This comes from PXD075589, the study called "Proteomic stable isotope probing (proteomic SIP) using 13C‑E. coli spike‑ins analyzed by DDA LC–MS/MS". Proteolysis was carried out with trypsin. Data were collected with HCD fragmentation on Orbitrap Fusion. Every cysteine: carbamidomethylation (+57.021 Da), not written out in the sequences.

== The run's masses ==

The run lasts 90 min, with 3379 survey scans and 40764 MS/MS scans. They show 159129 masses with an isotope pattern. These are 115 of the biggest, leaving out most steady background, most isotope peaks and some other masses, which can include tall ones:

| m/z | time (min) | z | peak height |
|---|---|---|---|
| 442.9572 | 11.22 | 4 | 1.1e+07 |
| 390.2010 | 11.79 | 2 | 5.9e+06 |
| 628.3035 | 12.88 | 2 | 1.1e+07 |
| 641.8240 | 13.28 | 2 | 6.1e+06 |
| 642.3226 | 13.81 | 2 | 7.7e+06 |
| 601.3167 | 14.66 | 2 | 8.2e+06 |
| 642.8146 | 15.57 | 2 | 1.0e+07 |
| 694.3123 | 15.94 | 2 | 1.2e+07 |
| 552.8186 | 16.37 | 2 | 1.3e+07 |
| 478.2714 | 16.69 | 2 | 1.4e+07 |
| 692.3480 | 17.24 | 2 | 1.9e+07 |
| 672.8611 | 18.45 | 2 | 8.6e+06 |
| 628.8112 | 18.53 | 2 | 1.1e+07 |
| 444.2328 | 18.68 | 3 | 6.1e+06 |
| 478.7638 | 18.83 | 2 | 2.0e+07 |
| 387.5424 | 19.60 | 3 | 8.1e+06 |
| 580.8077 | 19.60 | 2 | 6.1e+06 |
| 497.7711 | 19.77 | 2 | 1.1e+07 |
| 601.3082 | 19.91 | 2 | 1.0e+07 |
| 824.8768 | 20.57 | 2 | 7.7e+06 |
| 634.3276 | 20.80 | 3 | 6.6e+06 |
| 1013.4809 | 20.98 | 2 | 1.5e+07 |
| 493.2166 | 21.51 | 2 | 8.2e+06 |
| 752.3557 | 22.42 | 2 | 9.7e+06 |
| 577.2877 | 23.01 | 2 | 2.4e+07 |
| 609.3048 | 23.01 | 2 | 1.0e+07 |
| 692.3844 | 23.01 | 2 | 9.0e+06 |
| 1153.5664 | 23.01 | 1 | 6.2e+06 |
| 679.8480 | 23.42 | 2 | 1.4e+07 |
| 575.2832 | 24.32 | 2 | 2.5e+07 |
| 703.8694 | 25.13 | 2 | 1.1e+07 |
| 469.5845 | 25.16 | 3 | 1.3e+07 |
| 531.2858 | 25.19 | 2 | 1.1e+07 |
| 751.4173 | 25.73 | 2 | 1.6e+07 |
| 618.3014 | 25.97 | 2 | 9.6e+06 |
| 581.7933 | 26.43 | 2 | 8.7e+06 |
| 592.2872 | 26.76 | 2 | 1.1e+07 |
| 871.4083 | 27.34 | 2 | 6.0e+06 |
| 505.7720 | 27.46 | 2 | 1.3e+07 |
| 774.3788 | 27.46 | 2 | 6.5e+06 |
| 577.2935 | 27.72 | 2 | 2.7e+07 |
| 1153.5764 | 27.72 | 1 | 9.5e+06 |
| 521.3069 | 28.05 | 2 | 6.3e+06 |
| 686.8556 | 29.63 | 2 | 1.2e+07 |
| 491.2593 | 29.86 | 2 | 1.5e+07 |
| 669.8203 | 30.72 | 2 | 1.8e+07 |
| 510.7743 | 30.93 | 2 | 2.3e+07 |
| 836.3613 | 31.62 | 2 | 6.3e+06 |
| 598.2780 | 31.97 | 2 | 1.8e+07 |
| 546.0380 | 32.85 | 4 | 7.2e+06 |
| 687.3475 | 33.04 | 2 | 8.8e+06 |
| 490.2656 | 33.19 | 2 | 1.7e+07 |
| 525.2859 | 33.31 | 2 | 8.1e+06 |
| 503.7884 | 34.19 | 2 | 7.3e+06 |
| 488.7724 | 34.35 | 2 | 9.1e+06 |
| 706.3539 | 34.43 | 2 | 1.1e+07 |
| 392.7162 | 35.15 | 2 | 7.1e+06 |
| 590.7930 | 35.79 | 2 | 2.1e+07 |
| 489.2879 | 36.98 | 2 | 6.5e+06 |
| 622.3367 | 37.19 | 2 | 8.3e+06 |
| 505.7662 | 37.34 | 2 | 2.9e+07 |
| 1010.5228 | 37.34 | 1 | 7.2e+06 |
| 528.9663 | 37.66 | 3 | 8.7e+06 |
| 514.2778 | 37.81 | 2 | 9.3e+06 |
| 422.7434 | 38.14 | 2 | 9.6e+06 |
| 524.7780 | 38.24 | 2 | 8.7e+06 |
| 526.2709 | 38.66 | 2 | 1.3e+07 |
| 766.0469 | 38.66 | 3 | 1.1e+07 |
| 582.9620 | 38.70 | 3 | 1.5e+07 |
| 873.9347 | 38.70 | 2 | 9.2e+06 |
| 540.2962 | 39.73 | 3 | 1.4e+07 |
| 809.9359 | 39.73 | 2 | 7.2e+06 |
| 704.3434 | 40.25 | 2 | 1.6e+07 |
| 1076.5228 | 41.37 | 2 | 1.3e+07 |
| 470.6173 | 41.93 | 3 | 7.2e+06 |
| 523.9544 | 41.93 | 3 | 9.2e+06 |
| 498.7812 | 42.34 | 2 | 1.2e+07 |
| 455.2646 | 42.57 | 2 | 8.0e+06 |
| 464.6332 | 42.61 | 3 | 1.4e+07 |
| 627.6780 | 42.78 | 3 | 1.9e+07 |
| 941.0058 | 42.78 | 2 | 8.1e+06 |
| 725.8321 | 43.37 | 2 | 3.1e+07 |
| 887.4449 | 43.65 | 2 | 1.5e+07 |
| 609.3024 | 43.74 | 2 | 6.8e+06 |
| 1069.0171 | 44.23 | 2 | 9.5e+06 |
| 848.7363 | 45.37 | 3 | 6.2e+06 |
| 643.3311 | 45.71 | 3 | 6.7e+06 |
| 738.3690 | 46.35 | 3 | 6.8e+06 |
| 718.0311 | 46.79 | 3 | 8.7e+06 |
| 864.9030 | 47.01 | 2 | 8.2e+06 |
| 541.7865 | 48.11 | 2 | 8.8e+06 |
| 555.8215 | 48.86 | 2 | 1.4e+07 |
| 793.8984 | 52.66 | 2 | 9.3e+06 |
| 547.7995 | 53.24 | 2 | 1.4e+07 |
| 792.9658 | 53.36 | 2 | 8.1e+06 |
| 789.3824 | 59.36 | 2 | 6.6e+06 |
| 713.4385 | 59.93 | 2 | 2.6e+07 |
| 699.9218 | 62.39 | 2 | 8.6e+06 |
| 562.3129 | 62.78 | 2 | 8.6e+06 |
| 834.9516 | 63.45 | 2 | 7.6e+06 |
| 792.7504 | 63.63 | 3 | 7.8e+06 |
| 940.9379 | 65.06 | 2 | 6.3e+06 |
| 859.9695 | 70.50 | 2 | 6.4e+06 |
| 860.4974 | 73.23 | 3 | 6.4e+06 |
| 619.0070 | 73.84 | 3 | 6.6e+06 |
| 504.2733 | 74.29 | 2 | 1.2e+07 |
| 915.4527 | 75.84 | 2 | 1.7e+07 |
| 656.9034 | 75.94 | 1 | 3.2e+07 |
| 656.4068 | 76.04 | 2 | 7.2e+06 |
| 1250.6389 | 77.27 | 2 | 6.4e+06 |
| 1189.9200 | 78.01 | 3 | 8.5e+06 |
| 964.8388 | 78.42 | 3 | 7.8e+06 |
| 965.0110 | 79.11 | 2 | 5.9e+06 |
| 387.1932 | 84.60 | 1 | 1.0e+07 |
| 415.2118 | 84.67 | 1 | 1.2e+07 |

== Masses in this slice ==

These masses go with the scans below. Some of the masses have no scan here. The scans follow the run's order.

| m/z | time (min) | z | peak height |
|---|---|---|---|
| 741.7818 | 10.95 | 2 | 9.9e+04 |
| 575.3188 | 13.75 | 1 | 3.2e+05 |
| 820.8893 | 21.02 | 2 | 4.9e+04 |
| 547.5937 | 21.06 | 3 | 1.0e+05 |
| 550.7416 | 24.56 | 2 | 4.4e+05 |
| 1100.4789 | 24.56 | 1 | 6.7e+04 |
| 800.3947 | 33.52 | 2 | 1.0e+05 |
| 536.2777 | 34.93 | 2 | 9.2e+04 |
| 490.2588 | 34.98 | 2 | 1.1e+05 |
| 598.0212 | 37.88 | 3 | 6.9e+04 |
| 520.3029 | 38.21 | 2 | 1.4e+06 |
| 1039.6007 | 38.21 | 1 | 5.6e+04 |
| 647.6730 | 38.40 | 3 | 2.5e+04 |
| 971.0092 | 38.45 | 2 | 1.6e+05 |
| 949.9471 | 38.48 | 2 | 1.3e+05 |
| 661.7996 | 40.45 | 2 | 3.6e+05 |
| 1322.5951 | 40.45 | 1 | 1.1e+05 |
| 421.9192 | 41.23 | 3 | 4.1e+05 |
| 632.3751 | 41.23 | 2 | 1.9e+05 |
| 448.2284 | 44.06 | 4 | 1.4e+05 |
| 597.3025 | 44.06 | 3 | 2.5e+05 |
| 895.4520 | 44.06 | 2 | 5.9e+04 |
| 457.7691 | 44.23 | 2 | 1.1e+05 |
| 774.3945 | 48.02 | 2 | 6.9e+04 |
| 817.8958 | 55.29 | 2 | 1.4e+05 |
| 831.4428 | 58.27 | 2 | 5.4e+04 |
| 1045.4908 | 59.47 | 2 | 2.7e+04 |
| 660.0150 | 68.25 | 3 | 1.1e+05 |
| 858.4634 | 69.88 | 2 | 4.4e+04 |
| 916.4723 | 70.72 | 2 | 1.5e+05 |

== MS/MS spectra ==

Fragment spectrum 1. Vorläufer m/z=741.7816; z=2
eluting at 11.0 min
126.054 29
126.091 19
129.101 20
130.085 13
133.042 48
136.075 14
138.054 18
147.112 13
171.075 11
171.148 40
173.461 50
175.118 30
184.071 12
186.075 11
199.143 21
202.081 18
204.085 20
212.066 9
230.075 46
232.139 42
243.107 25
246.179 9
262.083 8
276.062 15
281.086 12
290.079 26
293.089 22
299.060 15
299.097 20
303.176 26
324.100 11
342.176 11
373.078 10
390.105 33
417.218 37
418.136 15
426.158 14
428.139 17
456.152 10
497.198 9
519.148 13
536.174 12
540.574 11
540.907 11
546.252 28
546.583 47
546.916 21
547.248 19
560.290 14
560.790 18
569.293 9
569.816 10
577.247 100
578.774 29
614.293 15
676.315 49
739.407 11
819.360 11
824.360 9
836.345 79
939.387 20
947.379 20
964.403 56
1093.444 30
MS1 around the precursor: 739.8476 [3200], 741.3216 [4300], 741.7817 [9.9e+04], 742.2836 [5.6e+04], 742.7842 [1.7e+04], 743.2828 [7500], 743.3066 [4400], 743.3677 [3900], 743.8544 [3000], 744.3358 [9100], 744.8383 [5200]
Best hit: NDCEQCVCNAGR (99%)
Labelled peaks: 175.118: y1 +R; 232.139: y2 +G; 303.176: y3 +A; 417.218: y4 +N; 577.247: y5 +C; 676.315: y6 +V; 836.345: y7 +C; 964.403: y8 +Q; 1093.444: y9 +E; 230.075: b2 +ND; 390.105: b3 +C; 519.148: b4 +E; 947.379: y8-NH3; 212.066: b2-H2O; 373.078: b3-NH3; 202.081: a2; 243.107: int. NAG; 262.083: int. CE-CO; 276.062: int. DC; 290.079: int. CE; 418.136: int. CEQ; 133.042: imm. C(cam)

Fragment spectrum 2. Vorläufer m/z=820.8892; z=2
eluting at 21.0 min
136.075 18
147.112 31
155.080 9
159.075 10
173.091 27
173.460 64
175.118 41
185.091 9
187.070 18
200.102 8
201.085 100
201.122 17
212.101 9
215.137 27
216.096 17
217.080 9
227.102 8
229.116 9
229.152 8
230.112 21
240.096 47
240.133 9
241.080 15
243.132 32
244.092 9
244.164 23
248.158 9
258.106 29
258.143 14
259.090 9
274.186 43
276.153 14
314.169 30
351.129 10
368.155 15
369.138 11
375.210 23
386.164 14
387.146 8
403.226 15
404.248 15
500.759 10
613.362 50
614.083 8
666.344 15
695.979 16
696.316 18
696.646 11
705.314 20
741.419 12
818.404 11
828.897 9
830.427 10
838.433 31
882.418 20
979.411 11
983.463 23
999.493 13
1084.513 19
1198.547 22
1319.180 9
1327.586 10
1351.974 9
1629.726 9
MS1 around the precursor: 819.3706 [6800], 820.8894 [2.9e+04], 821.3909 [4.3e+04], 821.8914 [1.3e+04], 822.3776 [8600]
Best hit: AELENTTSEFDKEK (99%)
Labelled peaks: 147.112: y1 +K; 276.153: y2 +E; 404.248: y3 +K; 666.344: y5 +FD; 882.418: y7 +SE; 983.463: y8 +T; 1084.513: y9 +T; 1198.547: y10 +N; 1327.586: y11 +E; 201.085: b2 +AE; 314.169: b3 +L; 258.143: y2-H2O; 173.091: a2

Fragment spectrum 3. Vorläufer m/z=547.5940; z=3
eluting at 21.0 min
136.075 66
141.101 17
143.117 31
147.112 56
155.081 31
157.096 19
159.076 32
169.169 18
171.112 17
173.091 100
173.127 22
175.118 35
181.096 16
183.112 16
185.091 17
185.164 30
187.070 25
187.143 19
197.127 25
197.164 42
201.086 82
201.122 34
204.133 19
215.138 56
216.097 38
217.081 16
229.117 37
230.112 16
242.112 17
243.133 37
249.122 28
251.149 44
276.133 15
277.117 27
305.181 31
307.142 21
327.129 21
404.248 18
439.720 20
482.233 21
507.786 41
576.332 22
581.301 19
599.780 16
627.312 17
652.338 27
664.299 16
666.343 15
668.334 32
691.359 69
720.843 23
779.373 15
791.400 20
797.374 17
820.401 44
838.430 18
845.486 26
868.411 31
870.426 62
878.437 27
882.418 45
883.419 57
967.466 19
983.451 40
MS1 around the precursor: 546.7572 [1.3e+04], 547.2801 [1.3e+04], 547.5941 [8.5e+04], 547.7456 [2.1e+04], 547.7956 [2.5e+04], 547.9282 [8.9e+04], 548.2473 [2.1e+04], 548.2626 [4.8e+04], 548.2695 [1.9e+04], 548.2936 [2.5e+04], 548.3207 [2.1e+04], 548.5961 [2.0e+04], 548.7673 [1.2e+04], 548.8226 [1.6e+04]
Same neutral mass as scan 2, in a different charge state and at about the same time. Shared peaks include scan 2's b2, y1, y3, y5 and y7.
Best hit: AELENTTSEFDKEK (99%)
Labelled peaks: 147.112: y1 +K; 404.248: y3 +KE; 666.343: y5 +FD; 882.418: y7 +SE; 599.780: y10 2+ +NTT; 664.299: y11 2+ +E; 720.843: y12 2+ +L; 201.086: b2 +AE; 173.091: a2

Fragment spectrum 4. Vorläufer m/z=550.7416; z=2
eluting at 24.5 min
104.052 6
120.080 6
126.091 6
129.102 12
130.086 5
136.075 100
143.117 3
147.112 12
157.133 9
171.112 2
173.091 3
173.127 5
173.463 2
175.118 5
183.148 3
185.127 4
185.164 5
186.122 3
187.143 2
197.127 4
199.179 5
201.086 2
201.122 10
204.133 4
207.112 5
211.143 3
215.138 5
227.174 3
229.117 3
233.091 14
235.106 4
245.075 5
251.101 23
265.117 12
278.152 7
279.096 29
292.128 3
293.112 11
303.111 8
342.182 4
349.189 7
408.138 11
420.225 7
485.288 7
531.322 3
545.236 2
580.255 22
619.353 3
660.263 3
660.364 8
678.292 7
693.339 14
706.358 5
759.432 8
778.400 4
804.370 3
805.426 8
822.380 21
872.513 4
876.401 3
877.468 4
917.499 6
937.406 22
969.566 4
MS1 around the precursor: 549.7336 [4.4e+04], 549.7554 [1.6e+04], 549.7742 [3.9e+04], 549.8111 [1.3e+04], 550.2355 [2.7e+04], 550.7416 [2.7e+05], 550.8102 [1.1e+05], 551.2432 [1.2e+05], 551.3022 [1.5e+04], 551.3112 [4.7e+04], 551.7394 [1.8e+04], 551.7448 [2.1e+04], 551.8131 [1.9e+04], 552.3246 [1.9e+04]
Best hit: YDEICAAMK (99%)
Labelled peaks: 147.112: y1 +K; 278.152: y2 +M; 349.189: y3 +A; 420.225: y4 +A; 580.255: y5 +C; 693.339: y6 +I; 822.380: y7 +E; 937.406: y8 +D; 279.096: b2 +YD; 408.138: b3 +E; 129.102: y1-H2O; 130.086: y1-NH3; 804.370: y7-H2O; 251.101: a2; 245.075: int. DE; 303.111: int. CAA; 104.052: imm. M; 136.075: imm. Y

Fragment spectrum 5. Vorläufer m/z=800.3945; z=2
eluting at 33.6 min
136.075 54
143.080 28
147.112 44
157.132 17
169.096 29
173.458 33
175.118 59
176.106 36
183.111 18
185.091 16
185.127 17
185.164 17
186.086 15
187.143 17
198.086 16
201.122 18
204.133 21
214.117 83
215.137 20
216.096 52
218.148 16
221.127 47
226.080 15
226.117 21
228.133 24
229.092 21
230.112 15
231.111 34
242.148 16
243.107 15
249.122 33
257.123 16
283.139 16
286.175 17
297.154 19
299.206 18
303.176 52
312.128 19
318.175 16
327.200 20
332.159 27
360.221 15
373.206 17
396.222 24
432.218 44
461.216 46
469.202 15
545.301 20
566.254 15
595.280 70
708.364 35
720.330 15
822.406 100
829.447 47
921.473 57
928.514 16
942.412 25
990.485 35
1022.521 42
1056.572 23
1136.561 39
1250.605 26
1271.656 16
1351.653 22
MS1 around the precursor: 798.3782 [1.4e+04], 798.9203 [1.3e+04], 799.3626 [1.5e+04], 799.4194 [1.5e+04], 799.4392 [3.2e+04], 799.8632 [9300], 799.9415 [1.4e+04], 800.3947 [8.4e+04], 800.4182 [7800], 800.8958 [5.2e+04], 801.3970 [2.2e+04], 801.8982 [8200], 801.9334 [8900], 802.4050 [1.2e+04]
Best hit: no confident match

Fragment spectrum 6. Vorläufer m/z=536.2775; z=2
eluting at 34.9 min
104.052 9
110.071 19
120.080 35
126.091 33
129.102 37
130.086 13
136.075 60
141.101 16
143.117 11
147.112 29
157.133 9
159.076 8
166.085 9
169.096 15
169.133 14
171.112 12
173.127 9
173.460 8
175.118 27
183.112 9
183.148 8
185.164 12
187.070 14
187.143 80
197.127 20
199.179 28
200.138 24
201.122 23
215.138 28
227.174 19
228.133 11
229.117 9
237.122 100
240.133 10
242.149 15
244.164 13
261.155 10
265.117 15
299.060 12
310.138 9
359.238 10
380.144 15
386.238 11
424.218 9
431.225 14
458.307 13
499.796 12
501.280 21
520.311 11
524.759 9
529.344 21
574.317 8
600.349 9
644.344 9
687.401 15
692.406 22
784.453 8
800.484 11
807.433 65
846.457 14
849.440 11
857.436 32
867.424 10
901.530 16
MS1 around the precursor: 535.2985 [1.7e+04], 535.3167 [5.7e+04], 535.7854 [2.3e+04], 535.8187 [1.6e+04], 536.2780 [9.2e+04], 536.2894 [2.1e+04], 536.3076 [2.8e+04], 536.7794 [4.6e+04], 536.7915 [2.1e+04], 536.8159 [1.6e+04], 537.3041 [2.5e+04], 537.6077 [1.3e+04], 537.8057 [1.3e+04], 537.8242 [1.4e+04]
Best hit: TYDYAVAIR (99%)
Labelled peaks: 175.118: y1 +R; 359.238: y3 +AI; 458.307: y4 +V; 529.344: y5 +A; 692.406: y6 +Y; 807.433: y7 +D; 265.117: b2 +TY; 380.144: b3 +D; 237.122: a2; 242.149: int. AVA; 136.075: imm. Y

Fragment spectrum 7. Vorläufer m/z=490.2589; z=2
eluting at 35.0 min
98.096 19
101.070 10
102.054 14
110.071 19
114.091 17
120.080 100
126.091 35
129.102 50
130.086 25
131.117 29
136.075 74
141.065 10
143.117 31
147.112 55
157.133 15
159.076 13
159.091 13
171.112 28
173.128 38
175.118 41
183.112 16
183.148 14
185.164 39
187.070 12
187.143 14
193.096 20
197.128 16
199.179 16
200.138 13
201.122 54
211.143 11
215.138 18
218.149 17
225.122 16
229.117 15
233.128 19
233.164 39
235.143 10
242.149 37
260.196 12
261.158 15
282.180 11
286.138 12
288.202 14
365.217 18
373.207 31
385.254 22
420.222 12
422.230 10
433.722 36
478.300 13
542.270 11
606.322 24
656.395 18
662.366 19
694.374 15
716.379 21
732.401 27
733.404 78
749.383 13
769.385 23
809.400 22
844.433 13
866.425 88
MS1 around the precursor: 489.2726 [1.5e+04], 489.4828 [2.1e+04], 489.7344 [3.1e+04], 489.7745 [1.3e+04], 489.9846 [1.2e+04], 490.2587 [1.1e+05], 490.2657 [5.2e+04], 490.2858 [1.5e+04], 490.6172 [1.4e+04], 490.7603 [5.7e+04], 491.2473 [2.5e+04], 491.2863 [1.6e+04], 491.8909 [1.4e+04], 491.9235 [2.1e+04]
Best hit: LGDTDLFAK (99%)
Labelled peaks: 147.112: y1 +K; 218.149: y2 +A; 365.217: y3 +F; 478.300: y4 +L; 694.374: y6 +TD; 809.400: y7 +D; 866.425: y8 +G; 171.112: b2 +LG; 286.138: b3 +D; 129.102: y1-H2O; 130.086: y1-NH3; 200.138: y2-H2O; 201.122: y2-NH3; 143.117: a2; 120.080: imm. F

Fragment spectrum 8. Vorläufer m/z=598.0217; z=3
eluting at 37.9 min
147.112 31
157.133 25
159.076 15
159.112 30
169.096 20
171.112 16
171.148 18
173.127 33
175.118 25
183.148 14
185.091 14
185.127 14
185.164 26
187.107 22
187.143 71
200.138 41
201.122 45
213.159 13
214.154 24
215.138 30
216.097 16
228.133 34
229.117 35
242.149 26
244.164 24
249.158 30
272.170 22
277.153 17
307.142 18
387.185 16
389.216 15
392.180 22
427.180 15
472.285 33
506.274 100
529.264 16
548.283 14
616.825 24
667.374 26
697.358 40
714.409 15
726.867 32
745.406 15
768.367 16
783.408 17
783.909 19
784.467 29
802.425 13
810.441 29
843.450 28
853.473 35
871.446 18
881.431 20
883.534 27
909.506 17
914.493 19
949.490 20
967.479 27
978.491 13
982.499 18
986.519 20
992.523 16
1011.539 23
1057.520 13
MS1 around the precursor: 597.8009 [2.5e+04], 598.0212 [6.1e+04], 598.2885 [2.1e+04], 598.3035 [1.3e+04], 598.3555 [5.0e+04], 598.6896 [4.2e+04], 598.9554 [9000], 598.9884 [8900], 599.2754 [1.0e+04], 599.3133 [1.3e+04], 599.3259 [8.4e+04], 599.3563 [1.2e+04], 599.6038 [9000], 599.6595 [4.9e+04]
Best hit: AINKPFIVVLNTTHPK (90%)
Labelled peaks: 147.112: y1 +K; 244.164: y2 +P; 697.358: y6; 810.441: y7 +L; 909.506: y8 +V; 185.127: b2 +AI; 784.467: b7; 883.534: b8 +V; 157.133: a2

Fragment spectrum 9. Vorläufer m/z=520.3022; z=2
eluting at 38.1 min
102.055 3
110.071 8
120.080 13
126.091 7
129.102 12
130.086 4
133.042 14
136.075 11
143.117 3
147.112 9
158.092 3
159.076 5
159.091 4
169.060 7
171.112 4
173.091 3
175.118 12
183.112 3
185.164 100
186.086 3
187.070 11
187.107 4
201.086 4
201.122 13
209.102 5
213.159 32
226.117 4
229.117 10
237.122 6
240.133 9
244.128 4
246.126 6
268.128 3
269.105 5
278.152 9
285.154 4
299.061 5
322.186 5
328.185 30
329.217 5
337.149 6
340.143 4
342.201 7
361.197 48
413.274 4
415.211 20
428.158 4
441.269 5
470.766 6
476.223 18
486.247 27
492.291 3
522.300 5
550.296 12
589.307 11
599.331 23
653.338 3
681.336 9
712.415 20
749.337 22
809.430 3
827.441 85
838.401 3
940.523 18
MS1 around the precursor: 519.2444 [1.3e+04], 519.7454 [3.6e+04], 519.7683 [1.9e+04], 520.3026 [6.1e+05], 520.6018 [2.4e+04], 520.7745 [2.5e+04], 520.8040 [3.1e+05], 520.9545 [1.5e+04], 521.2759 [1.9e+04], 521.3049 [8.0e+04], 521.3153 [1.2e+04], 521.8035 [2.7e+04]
Best hit: VLDLIAHMK (99%)
Labelled peaks: 147.112: y1 +K; 278.152: y2 +M; 415.211: y3 +H; 486.247: y4 +A; 599.331: y5 +I; 712.415: y6 +L; 827.441: y7 +D; 940.523: y8 +L; 470.766: y8 2+; 213.159: b2 +VL; 328.185: b3 +D; 441.269: b4 +L; 129.102: y1-H2O; 130.086: y1-NH3; 809.430: y7-H2O; 185.164: a2; 413.274: a4; 201.122: int. LD-CO; 209.102: int. AH; 229.117: int. LD; 269.105: int. HM; 322.186: int. IAH; 340.143: int. AHM; 342.201: int. LDL; 110.071: imm. H

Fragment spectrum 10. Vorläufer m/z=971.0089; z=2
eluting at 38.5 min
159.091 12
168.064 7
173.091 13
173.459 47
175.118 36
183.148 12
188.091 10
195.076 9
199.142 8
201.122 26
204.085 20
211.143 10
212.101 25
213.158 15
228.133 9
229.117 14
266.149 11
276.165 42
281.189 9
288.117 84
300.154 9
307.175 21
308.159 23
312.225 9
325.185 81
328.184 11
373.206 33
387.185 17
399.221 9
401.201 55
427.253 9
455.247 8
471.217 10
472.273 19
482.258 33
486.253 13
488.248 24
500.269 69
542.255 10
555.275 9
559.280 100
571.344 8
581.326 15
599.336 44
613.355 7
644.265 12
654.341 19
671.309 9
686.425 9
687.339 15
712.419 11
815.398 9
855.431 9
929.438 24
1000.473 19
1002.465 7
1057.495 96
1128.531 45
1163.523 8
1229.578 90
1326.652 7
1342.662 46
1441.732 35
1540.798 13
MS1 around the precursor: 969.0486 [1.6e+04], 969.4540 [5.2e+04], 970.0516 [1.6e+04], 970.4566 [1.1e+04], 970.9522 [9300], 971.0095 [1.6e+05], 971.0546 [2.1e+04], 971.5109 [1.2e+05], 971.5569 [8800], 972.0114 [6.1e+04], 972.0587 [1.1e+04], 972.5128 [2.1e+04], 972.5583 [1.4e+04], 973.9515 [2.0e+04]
Best hit: TADIVVITAGANQQPGETR (99%)
Labelled peaks: 175.118: y1 +R; 276.165: y2 +T; 559.280: y5 +PGE; 687.339: y6 +Q; 815.398: y7 +Q; 929.438: y8 +N; 1000.473: y9 +A; 1057.495: y10 +G; 1128.531: y11 +A; 1229.578: y12 +T; 1342.662: y13 +I; 1441.732: y14 +V; 1540.798: y15 +V; 173.091: b2 +TA; 288.117: b3 +D; 401.201: b4 +I; 500.269: b5 +V; 599.336: b6 +V; 712.419: b7 +I; 542.255: y5-NH3; 482.258: b5-H2O; 581.326: b6-H2O; 373.206: a4; 472.273: a5; 571.344: a6; 199.142: int. VV; 201.122: int. DI-CO; 213.158: int. IV; 229.117: int. DI; 300.154: int. ADI; 312.225: int. IVV; 328.184: int. DIV; 399.221: int. ADIV; 427.253: int. DIVV

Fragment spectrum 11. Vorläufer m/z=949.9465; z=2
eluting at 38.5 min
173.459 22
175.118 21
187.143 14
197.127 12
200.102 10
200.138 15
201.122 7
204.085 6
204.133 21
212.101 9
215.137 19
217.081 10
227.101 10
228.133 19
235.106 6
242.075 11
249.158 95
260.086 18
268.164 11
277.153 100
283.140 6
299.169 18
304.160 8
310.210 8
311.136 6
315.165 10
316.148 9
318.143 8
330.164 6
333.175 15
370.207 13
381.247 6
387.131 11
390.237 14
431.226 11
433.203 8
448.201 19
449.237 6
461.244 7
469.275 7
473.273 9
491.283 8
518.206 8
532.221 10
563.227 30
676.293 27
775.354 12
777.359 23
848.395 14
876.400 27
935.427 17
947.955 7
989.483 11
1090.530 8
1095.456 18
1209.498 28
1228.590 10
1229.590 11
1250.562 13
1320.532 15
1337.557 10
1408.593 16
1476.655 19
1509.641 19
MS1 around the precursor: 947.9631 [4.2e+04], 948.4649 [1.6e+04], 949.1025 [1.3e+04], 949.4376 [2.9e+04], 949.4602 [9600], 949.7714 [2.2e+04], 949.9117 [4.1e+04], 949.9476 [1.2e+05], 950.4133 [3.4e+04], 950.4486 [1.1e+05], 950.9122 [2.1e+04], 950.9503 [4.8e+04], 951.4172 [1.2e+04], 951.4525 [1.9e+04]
Best hit: YLLTAQNCSATIDEDGK (95%) / YLLTAQNCSATIDDEGK (5%)
Labelled peaks, assuming the first: 204.133: y2 +GK; 448.201: y4 +ED; 563.227: y5 +D; 777.359: y7 +TI; 848.395: y8 +A; 935.427: y9 +S; 1095.456: y10 +C; 1209.498: y11 +N; 1337.557: y12 +Q; 1408.593: y13 +A; 1509.641: y14 +T; 277.153: b2 +YL; 390.237: b3 +L; 491.283: b4 +T; 1320.532: y12-NH3; 473.273: b4-H2O; 249.158: a2; 187.143: int. LT-CO; 197.127: int. LT-H2O; 200.102: int. AQ; 215.137: int. LT; 330.164: int. TID

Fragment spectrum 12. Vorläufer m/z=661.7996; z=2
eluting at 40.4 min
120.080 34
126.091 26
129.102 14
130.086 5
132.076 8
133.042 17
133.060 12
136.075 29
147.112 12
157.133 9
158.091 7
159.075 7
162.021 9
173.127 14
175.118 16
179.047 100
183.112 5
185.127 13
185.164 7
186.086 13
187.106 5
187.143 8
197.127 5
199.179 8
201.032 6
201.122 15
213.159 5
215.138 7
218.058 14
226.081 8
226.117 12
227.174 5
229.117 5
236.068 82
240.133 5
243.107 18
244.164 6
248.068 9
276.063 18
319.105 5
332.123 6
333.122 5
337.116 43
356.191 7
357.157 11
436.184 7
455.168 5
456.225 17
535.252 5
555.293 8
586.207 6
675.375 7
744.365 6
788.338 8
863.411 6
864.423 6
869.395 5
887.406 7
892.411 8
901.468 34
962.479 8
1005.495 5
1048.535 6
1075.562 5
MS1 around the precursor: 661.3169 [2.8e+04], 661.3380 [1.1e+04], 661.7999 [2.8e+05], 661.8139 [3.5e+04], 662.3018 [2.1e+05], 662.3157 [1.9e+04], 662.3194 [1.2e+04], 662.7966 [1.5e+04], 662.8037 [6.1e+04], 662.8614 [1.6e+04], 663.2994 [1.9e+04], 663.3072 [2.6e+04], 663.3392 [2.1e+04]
Best hit: LASCPAGMVVTGC (99%)
Labelled peaks: 179.047: y1 +C; 236.068: y2 +G; 337.116: y3 +T; 436.184: y4 +V; 535.252: y5 +V; 185.127: b2 +LA; 788.338: b8; 887.406: b9 +V; 218.058: y2-H2O; 319.105: y3-H2O; 869.395: b9-H2O; 157.133: a2; 244.164: a3; 226.117: int. PAG; 357.157: int. PAGM; 456.225: int. PAGMV; 555.293: int. PAGMVV; 133.042: imm. C(cam)

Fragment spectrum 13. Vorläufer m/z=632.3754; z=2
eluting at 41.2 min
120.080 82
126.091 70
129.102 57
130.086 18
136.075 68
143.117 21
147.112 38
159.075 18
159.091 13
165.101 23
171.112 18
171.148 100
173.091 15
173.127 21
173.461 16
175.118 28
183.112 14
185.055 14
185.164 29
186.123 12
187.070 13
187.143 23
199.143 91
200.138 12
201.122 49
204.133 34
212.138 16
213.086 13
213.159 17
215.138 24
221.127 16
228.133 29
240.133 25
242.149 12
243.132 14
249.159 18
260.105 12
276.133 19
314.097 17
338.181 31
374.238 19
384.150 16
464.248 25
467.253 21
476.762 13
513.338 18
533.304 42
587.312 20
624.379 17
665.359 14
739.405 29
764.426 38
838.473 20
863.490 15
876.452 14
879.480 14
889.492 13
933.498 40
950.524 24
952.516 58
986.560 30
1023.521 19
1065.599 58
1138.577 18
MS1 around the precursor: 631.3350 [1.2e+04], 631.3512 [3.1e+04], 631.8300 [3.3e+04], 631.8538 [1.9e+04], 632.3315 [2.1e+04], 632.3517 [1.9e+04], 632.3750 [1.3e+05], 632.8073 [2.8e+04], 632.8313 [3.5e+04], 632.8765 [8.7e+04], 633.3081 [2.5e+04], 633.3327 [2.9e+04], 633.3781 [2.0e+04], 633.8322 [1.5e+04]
Best hit: VVINVDHLGLGK (99%)
Labelled peaks: 147.112: y1 +K; 204.133: y2 +G; 374.238: y4 +GL; 624.379: y6 +HL; 739.405: y7 +D; 838.473: y8 +V; 952.516: y9 +N; 476.762: y9 2+; 1065.599: y10 +I; 533.304: y10 2+; 199.143: b2 +VV; 129.102: y1-H2O; 130.086: y1-NH3; 186.123: y2-H2O; 171.148: a2; 228.133: int. GLG

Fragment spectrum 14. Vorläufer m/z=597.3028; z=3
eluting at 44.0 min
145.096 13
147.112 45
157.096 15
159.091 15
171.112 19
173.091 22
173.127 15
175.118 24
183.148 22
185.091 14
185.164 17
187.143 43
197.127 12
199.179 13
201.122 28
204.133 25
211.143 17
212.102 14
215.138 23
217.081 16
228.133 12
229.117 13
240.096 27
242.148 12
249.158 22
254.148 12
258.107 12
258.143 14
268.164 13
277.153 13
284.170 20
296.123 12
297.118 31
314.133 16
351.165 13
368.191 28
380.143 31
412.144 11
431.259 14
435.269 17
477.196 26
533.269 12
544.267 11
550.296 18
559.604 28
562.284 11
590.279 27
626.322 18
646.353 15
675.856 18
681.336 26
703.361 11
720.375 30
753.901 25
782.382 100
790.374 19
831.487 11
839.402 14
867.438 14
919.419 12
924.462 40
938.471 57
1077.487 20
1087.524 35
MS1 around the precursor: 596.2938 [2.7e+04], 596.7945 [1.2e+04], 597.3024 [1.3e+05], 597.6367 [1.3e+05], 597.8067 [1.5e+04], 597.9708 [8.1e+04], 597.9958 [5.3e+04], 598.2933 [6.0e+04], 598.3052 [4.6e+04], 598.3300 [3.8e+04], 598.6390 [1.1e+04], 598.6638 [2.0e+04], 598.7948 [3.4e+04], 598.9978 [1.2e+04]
Best hit: LPSEYIYGFGEHIHK (99%)
Labelled peaks: 147.112: y1 +K; 284.170: y2 +H; 720.375: y6; 867.438: y7 +F; 924.462: y8 +G; 1087.524: y9 +Y; 544.267: y9 2+; 790.374: y13 2+; 559.604: y14 3+ +P; 211.143: b2 +LP; 590.279: b5 +SEY; 703.361: b6 +I; 183.148: a2; 562.284: a5; 296.123: int. PSE-H2O; 314.133: int. PSE; 380.143: int. SEY; 477.196: int. PSEY

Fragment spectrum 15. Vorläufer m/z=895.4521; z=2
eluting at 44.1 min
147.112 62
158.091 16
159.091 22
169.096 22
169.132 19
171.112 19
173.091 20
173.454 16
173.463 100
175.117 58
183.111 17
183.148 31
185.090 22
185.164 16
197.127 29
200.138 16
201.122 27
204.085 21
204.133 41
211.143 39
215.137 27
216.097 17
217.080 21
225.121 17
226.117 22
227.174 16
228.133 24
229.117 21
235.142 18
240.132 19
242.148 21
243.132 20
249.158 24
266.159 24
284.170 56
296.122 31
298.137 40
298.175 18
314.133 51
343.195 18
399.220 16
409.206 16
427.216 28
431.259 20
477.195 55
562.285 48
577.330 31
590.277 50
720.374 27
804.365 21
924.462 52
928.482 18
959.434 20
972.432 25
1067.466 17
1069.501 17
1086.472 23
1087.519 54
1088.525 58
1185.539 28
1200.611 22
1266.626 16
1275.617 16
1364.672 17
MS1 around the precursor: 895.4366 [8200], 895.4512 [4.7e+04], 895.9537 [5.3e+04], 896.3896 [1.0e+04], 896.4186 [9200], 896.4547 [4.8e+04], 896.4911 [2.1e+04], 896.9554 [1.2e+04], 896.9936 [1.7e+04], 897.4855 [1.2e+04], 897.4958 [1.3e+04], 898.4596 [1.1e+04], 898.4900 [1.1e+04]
The same neutral mass as scan 14, in a different charge state and at about the same time. Shared peaks include that scan's b2, b5, y1, y2, y6, y8 and y9.
Best hit: LPSEYIYGFGEHIHK (99%)
Labelled peaks: 147.112: y1 +K; 284.170: y2 +H; 720.374: y6; 924.462: y8 +GF; 1087.519: y9 +Y; 1200.611: y10 +I; 211.143: b2 +LP; 298.175: b3 +S; 427.216: b4 +E; 590.277: b5 +Y; 266.159: y2-H2O; 409.206: b4-H2O; 183.148: a2; 399.220: a4; 562.285: a5; 296.122: int. PSE-H2O; 314.133: int. PSE; 477.195: int. PSEY; 1088.525: y9 13C

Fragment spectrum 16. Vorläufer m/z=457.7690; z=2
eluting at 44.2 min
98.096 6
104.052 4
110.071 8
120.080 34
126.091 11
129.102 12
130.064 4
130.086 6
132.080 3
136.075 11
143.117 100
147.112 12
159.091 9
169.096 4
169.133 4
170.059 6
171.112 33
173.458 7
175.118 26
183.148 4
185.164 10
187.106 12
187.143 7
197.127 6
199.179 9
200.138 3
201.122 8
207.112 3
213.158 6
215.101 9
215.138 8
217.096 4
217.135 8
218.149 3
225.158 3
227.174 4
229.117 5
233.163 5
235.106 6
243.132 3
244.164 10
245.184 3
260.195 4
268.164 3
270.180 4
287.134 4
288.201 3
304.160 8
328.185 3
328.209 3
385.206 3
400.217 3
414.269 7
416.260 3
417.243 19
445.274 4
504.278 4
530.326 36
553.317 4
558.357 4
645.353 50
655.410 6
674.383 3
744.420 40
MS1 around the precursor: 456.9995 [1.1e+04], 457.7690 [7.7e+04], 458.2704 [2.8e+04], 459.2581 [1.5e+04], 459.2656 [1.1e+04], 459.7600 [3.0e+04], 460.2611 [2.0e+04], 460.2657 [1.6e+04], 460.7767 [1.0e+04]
Best hit: GIVDIIER (99%)
Labelled peaks: 175.118: y1 +R; 304.160: y2 +E; 417.243: y3 +I; 530.326: y4 +I; 645.353: y5 +D; 744.420: y6 +V; 171.112: b2 +GI; 270.180: b3 +V; 385.206: b4 +D; 287.134: y2-NH3; 400.217: y3-NH3; 143.117: a2; 185.164: int. IV-CO; 187.106: int. VD-CO; 199.179: int. II-CO; 201.122: int. DI-CO; 213.158: int. IV; 215.101: int. VD; 215.138: int. IE-CO; 227.174: int. II; 229.117: int. DI; 243.132: int. IE; 328.185: int. IVD

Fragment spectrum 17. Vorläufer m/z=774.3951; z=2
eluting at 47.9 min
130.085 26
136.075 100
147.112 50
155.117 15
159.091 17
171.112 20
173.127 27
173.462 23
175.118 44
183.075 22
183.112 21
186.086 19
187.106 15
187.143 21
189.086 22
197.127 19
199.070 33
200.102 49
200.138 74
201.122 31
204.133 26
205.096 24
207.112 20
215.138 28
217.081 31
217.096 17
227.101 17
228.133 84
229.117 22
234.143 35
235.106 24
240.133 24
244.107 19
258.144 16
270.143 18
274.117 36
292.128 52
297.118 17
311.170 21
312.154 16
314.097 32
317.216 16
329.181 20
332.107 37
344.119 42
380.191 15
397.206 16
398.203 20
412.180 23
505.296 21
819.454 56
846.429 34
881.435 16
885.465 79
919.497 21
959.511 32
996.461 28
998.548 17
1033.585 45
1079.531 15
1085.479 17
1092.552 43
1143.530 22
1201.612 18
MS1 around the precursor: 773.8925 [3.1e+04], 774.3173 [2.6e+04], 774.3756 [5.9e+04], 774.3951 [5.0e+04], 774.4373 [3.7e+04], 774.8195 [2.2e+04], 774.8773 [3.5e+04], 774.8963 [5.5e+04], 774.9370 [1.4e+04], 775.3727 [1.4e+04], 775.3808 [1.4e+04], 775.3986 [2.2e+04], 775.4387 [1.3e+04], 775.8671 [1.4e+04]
Best hit: AQFNQLTNDLVER (90%)
Labelled peaks: 175.118: y1 +R; 846.429: y7; 959.511: y8 +L; 1201.612: y10 +NQ; 200.102: b2 +AQ; 183.075: b2-NH3

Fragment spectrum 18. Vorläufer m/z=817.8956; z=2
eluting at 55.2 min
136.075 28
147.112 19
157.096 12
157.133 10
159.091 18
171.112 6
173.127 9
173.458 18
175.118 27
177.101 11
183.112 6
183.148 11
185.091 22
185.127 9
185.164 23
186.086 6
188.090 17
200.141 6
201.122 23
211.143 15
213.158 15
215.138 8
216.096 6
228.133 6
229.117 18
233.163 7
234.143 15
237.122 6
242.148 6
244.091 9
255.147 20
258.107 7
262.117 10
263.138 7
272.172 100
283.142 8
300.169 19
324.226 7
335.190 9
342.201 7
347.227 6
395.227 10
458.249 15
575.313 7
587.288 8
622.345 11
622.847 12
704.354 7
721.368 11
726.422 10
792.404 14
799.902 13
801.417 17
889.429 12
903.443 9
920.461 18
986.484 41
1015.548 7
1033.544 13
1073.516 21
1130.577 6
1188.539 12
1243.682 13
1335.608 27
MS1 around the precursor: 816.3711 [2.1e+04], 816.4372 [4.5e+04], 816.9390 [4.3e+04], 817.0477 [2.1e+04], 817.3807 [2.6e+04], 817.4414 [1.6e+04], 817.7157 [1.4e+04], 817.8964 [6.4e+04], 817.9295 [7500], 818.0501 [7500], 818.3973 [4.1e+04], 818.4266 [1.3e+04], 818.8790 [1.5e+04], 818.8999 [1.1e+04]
Best hit: FNNEDTITIEPWR (90%)
Labelled peaks: 175.118: y1 +R; 458.249: y3 +PW; 587.288: y4 +E; 801.417: y6 +TI; 1015.548: y8 +TI; 1130.577: y9 +D; 262.117: b2 +FN; 159.091: imm. W

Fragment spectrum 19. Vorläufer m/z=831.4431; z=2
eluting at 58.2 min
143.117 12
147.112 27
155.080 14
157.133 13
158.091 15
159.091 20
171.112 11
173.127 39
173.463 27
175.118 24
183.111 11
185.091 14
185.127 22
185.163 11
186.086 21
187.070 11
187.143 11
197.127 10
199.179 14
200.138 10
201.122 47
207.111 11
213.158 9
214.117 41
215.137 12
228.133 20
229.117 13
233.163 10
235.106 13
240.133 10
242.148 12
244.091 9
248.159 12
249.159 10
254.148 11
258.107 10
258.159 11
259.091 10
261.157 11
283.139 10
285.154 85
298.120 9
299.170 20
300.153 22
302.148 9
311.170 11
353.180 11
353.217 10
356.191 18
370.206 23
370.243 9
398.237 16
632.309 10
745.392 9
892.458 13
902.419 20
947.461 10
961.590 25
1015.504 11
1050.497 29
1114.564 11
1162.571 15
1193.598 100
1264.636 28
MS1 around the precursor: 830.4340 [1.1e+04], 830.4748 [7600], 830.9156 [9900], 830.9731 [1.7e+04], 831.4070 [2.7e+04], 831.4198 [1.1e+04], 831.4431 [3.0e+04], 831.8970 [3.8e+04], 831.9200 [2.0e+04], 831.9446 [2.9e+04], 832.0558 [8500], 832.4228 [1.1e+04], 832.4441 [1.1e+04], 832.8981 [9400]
Best hit: VNAIAPGFFLTNQNR (99%)
Labelled peaks: 175.118: y1 +R; 632.309: y5; 745.392: y6 +L; 892.458: y7 +F; 1193.598: y10 +PGF; 1264.636: y11 +A; 214.117: b2 +VN; 285.154: b3 +A; 398.237: b4 +I; 158.091: y1-NH3; 370.243: a4; 299.170: int. NAI; 302.148: int. PGF; 353.217: int. AIAP; 370.206: int. NAIA
Likely interfering peptide: NAPSMFIYDNSYIK, charge 2, m/z 831.90; its peaks: 147.112: y1; 186.086: b2; 283.139: b3; 902.419: y7; 1015.504: y8; 1162.571: y9

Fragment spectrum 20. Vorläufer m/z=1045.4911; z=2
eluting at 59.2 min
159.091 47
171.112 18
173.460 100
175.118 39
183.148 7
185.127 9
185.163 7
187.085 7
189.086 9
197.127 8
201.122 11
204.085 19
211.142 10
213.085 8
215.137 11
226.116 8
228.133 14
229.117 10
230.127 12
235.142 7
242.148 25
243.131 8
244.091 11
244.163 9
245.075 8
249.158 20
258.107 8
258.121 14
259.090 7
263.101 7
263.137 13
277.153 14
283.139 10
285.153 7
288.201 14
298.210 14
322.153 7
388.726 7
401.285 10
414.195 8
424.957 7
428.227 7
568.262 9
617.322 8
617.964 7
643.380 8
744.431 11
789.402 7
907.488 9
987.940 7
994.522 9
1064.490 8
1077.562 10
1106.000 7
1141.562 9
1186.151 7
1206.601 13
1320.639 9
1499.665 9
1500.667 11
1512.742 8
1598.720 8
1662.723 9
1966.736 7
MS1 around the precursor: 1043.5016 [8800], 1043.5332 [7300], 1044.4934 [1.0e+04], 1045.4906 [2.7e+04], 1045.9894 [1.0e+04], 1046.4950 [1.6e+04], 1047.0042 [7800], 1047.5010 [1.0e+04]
Best hit: VAAWYDNEM(+15.99)SYTNQLIR (99%)
Labelled peaks: 175.118: y1 +R; 288.201: y2 +I; 401.285: y3 +L; 643.380: y5 +NQ; 744.431: y6 +T; 907.488: y7 +Y; 994.522: y8 +S; 1141.562: y9 +M(+15.99); 1499.665: y12 +DNE; 1662.723: y13 +Y; 171.112: b2 +VA; 242.148: b3 +A; 428.227: b4 +W; 1077.562: y9-CH4SO; 1206.601: y10-CH4SO; 1320.639: y11-CH4SO; 159.091: imm. W; 1500.667: y12 13C

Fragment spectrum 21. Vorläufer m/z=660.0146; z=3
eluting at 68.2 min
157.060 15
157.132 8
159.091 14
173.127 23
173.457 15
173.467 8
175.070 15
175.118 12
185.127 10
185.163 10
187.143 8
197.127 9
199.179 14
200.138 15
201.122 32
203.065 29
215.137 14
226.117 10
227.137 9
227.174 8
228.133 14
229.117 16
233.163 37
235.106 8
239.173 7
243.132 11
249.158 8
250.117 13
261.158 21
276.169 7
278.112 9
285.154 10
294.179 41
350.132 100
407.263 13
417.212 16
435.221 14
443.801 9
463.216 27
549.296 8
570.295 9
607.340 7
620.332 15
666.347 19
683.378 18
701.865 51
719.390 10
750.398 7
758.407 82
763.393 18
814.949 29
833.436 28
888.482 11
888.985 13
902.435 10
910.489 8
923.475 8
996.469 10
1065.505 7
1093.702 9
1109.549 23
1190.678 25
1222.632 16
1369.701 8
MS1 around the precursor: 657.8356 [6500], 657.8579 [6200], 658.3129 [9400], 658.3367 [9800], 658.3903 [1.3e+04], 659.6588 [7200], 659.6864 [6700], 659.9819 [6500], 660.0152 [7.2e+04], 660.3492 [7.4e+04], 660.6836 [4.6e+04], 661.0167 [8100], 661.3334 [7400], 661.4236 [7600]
Best hit: SDFIIAINRDPEAEIFK (99%)
Labelled peaks: 294.179: y2 +FK; 407.263: y3 +I; 607.340: y5 +AE; 833.436: y7 +PE; 666.347: y11 2+; 701.865: y12 2+ +A; 758.407: y13 2+ +I; 814.949: y14 2+ +I; 888.482: y15 2+ +F; 203.065: b2 +SD; 350.132: b3 +F; 463.216: b4 +I; 276.169: y2-H2O; 175.070: a2; 435.221: a4; 157.132: int. IA-CO; 185.127: int. IA; 199.179: int. II-CO; 200.138: int. IN-CO; 215.137: int. EI-CO; 227.174: int. II; 228.133: int. IN; 233.163: int. FI-CO; 243.132: int. EI; 261.158: int. FI; 888.985: y15 2+ 13C

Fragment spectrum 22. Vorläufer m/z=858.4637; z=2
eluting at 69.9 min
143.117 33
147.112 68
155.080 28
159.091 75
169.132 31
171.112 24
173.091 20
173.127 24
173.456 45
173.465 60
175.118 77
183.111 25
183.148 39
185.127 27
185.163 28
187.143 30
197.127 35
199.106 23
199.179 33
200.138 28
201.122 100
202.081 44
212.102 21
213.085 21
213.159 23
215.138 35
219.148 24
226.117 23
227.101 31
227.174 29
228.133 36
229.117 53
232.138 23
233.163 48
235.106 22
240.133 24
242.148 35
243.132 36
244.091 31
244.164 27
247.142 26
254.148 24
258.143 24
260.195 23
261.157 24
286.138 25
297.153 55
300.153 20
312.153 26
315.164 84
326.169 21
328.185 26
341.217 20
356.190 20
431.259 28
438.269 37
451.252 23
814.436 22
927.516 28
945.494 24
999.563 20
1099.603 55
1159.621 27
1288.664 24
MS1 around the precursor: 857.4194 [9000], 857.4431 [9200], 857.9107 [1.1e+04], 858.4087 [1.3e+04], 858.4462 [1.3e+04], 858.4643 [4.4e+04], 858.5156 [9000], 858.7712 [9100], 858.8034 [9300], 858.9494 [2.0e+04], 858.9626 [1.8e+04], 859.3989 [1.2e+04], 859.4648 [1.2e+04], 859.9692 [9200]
Best hit: NSILETLNTADLGNLK (99%)
Labelled peaks: 147.112: y1 +K; 260.195: y2 +L; 431.259: y4 +GN; 945.494: y9; 1159.621: y11 +TL; 1288.664: y12 +E; 202.081: b2 +NS; 315.164: b3 +I; 297.153: b3-H2O

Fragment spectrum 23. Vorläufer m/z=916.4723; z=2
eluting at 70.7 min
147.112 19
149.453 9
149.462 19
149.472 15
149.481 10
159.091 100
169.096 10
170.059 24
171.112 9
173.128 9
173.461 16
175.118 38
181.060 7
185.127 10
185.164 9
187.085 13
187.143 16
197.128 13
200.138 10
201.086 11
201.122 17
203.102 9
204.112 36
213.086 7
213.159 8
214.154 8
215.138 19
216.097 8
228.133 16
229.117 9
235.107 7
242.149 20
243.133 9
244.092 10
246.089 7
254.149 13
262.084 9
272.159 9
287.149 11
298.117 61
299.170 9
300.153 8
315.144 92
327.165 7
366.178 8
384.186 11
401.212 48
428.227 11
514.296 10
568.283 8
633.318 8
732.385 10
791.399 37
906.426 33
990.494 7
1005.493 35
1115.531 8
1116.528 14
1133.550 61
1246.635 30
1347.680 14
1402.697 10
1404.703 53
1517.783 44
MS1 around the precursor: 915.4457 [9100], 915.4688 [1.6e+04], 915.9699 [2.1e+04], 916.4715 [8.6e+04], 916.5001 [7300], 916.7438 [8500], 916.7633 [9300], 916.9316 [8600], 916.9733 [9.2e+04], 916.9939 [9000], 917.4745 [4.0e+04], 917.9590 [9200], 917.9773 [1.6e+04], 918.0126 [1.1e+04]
Best hit: WQLGTIQVDYNLPER (99%)
Labelled peaks: 175.118: y1 +R; 401.212: y3 +PE; 514.296: y4 +L; 791.399: y6 +YN; 906.426: y7 +D; 1005.493: y8 +V; 1133.550: y9 +Q; 1246.635: y10 +I; 1347.680: y11 +T; 1404.703: y12 +G; 1517.783: y13 +L; 315.144: b2 +WQ; 428.227: b3 +L; 384.186: y3-NH3; 1115.531: y9-H2O; 1116.528: y9-NH3; 298.117: b2-NH3; 568.283: b5-H2O; 287.149: a2; 171.112: int. LG; 187.143: int. TI-CO; 197.128: int. TI-H2O; 200.138: int. QV-CO; 214.154: int. QL-CO; 215.138: int. TI; 228.133: int. QV; 242.149: int. QL; 254.149: int. LGT-H2O; 272.159: int. LGT; 299.170: int. QLG; 159.091: imm. W

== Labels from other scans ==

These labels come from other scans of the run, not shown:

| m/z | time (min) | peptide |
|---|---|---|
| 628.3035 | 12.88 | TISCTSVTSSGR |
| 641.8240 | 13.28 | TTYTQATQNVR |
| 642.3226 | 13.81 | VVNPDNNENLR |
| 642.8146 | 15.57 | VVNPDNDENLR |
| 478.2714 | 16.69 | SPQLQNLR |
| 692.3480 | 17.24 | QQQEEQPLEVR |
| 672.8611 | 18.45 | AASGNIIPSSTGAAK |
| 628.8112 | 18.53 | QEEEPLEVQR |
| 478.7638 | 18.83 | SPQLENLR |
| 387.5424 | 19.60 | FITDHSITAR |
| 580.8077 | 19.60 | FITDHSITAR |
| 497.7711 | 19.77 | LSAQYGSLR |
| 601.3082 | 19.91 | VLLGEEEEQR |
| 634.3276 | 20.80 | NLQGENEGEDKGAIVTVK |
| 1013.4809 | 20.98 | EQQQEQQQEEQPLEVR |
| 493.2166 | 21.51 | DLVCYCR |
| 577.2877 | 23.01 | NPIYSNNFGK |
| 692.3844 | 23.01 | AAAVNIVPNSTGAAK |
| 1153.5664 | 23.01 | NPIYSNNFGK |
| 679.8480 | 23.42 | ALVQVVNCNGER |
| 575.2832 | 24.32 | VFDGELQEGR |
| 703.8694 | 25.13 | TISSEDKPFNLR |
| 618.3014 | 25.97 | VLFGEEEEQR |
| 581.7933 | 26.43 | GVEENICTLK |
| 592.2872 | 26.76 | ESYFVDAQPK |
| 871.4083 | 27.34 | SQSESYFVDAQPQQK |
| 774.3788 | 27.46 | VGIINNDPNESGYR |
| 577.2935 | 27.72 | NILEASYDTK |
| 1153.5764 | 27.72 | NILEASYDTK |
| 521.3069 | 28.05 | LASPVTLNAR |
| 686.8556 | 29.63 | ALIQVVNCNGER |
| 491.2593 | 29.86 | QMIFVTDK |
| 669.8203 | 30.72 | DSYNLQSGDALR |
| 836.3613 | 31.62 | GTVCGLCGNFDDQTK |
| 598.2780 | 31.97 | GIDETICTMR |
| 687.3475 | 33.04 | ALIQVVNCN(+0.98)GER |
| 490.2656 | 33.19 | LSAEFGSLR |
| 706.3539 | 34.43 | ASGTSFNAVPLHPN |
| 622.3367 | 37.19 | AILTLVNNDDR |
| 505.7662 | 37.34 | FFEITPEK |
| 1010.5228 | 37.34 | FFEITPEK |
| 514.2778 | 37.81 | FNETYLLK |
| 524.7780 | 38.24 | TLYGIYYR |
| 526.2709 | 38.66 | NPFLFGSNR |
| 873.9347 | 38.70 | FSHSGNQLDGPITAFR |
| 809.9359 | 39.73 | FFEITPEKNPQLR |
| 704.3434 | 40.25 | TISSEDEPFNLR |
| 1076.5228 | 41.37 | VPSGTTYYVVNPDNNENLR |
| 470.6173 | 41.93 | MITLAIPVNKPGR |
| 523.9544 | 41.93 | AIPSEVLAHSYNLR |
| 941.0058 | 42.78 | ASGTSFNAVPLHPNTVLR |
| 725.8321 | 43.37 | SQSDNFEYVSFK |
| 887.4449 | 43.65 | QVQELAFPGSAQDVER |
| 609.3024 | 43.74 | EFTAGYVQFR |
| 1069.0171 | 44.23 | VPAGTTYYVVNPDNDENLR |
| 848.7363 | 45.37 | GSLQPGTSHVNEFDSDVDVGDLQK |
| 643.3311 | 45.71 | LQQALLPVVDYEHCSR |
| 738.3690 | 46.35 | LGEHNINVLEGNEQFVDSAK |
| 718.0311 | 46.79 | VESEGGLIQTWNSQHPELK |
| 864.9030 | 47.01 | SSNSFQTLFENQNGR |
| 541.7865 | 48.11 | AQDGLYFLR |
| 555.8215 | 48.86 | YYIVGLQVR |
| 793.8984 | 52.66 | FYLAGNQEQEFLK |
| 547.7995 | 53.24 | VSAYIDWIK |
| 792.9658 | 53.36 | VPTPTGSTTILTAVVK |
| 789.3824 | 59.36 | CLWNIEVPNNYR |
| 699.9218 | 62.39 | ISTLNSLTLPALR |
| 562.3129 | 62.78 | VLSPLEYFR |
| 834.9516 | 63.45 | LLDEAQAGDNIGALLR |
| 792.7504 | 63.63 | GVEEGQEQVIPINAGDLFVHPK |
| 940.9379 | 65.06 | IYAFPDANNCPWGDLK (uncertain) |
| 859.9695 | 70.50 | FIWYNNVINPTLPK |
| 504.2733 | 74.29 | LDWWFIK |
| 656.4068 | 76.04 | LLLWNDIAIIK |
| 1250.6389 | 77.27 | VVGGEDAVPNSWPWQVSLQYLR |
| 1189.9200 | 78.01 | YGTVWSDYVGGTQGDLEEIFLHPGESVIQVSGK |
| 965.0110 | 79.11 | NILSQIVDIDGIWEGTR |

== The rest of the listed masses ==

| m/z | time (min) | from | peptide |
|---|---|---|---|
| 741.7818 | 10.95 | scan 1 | NDCEQCVCNAGR |
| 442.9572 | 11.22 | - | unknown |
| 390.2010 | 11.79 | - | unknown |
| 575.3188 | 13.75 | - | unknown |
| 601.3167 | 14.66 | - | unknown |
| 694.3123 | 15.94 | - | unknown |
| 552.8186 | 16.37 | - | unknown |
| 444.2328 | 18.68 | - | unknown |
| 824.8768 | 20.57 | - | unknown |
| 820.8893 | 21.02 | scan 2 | AELENTTSEFDKEK |
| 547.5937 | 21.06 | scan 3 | AELENTTSEFDKEK |
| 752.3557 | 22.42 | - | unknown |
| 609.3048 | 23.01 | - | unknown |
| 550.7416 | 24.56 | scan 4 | YDEICAAMK |
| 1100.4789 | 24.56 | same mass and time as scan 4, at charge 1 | YDEICAAMK |
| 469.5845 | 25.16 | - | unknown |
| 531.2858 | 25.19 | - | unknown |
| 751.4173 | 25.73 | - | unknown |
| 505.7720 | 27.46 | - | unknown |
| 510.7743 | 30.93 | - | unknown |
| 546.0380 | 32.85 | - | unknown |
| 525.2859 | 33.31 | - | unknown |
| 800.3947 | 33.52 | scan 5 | unknown |
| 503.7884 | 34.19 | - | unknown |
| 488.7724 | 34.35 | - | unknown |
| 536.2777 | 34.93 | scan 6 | TYDYAVAIR |
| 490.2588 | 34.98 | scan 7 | LGDTDLFAK |
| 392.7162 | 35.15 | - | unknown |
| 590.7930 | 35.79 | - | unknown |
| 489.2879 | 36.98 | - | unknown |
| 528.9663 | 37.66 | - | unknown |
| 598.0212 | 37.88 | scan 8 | AINKPFIVVLNTTHPK |
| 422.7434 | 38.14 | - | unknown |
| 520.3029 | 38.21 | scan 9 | VLDLIAHMK |
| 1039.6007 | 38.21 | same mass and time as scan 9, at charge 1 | VLDLIAHMK |
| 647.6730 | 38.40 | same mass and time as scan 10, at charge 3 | TADIVVITAGANQQPGETR |
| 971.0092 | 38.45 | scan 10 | TADIVVITAGANQQPGETR |
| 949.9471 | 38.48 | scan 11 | YLLTAQNCSATIDEDGK |
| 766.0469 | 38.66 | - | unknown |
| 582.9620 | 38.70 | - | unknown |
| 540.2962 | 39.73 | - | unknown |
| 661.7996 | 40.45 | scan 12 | LASCPAGMVVTGC |
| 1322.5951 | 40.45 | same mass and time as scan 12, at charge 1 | LASCPAGMVVTGC |
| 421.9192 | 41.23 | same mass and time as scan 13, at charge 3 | VVINVDHLGLGK |
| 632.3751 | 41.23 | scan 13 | VVINVDHLGLGK |
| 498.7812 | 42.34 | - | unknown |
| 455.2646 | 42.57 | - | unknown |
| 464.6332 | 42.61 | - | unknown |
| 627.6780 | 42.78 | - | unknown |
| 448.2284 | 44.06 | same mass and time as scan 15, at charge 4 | LPSEYIYGFGEHIHK |
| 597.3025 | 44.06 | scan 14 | LPSEYIYGFGEHIHK |
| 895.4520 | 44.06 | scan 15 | LPSEYIYGFGEHIHK |
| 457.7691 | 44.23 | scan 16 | GIVDIIER |
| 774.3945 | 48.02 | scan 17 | AQFNQLTNDLVER |
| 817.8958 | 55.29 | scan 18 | FNNEDTITIEPWR |
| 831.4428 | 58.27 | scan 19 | VNAIAPGFFLTNQNR |
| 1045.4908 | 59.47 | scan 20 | VAAWYDNEM(+15.99)SYTNQLIR |
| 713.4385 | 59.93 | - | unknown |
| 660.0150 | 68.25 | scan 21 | SDFIIAINRDPEAEIFK |
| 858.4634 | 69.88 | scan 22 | NSILETLNTADLGNLK |
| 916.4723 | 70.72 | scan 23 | WQLGTIQVDYNLPER |
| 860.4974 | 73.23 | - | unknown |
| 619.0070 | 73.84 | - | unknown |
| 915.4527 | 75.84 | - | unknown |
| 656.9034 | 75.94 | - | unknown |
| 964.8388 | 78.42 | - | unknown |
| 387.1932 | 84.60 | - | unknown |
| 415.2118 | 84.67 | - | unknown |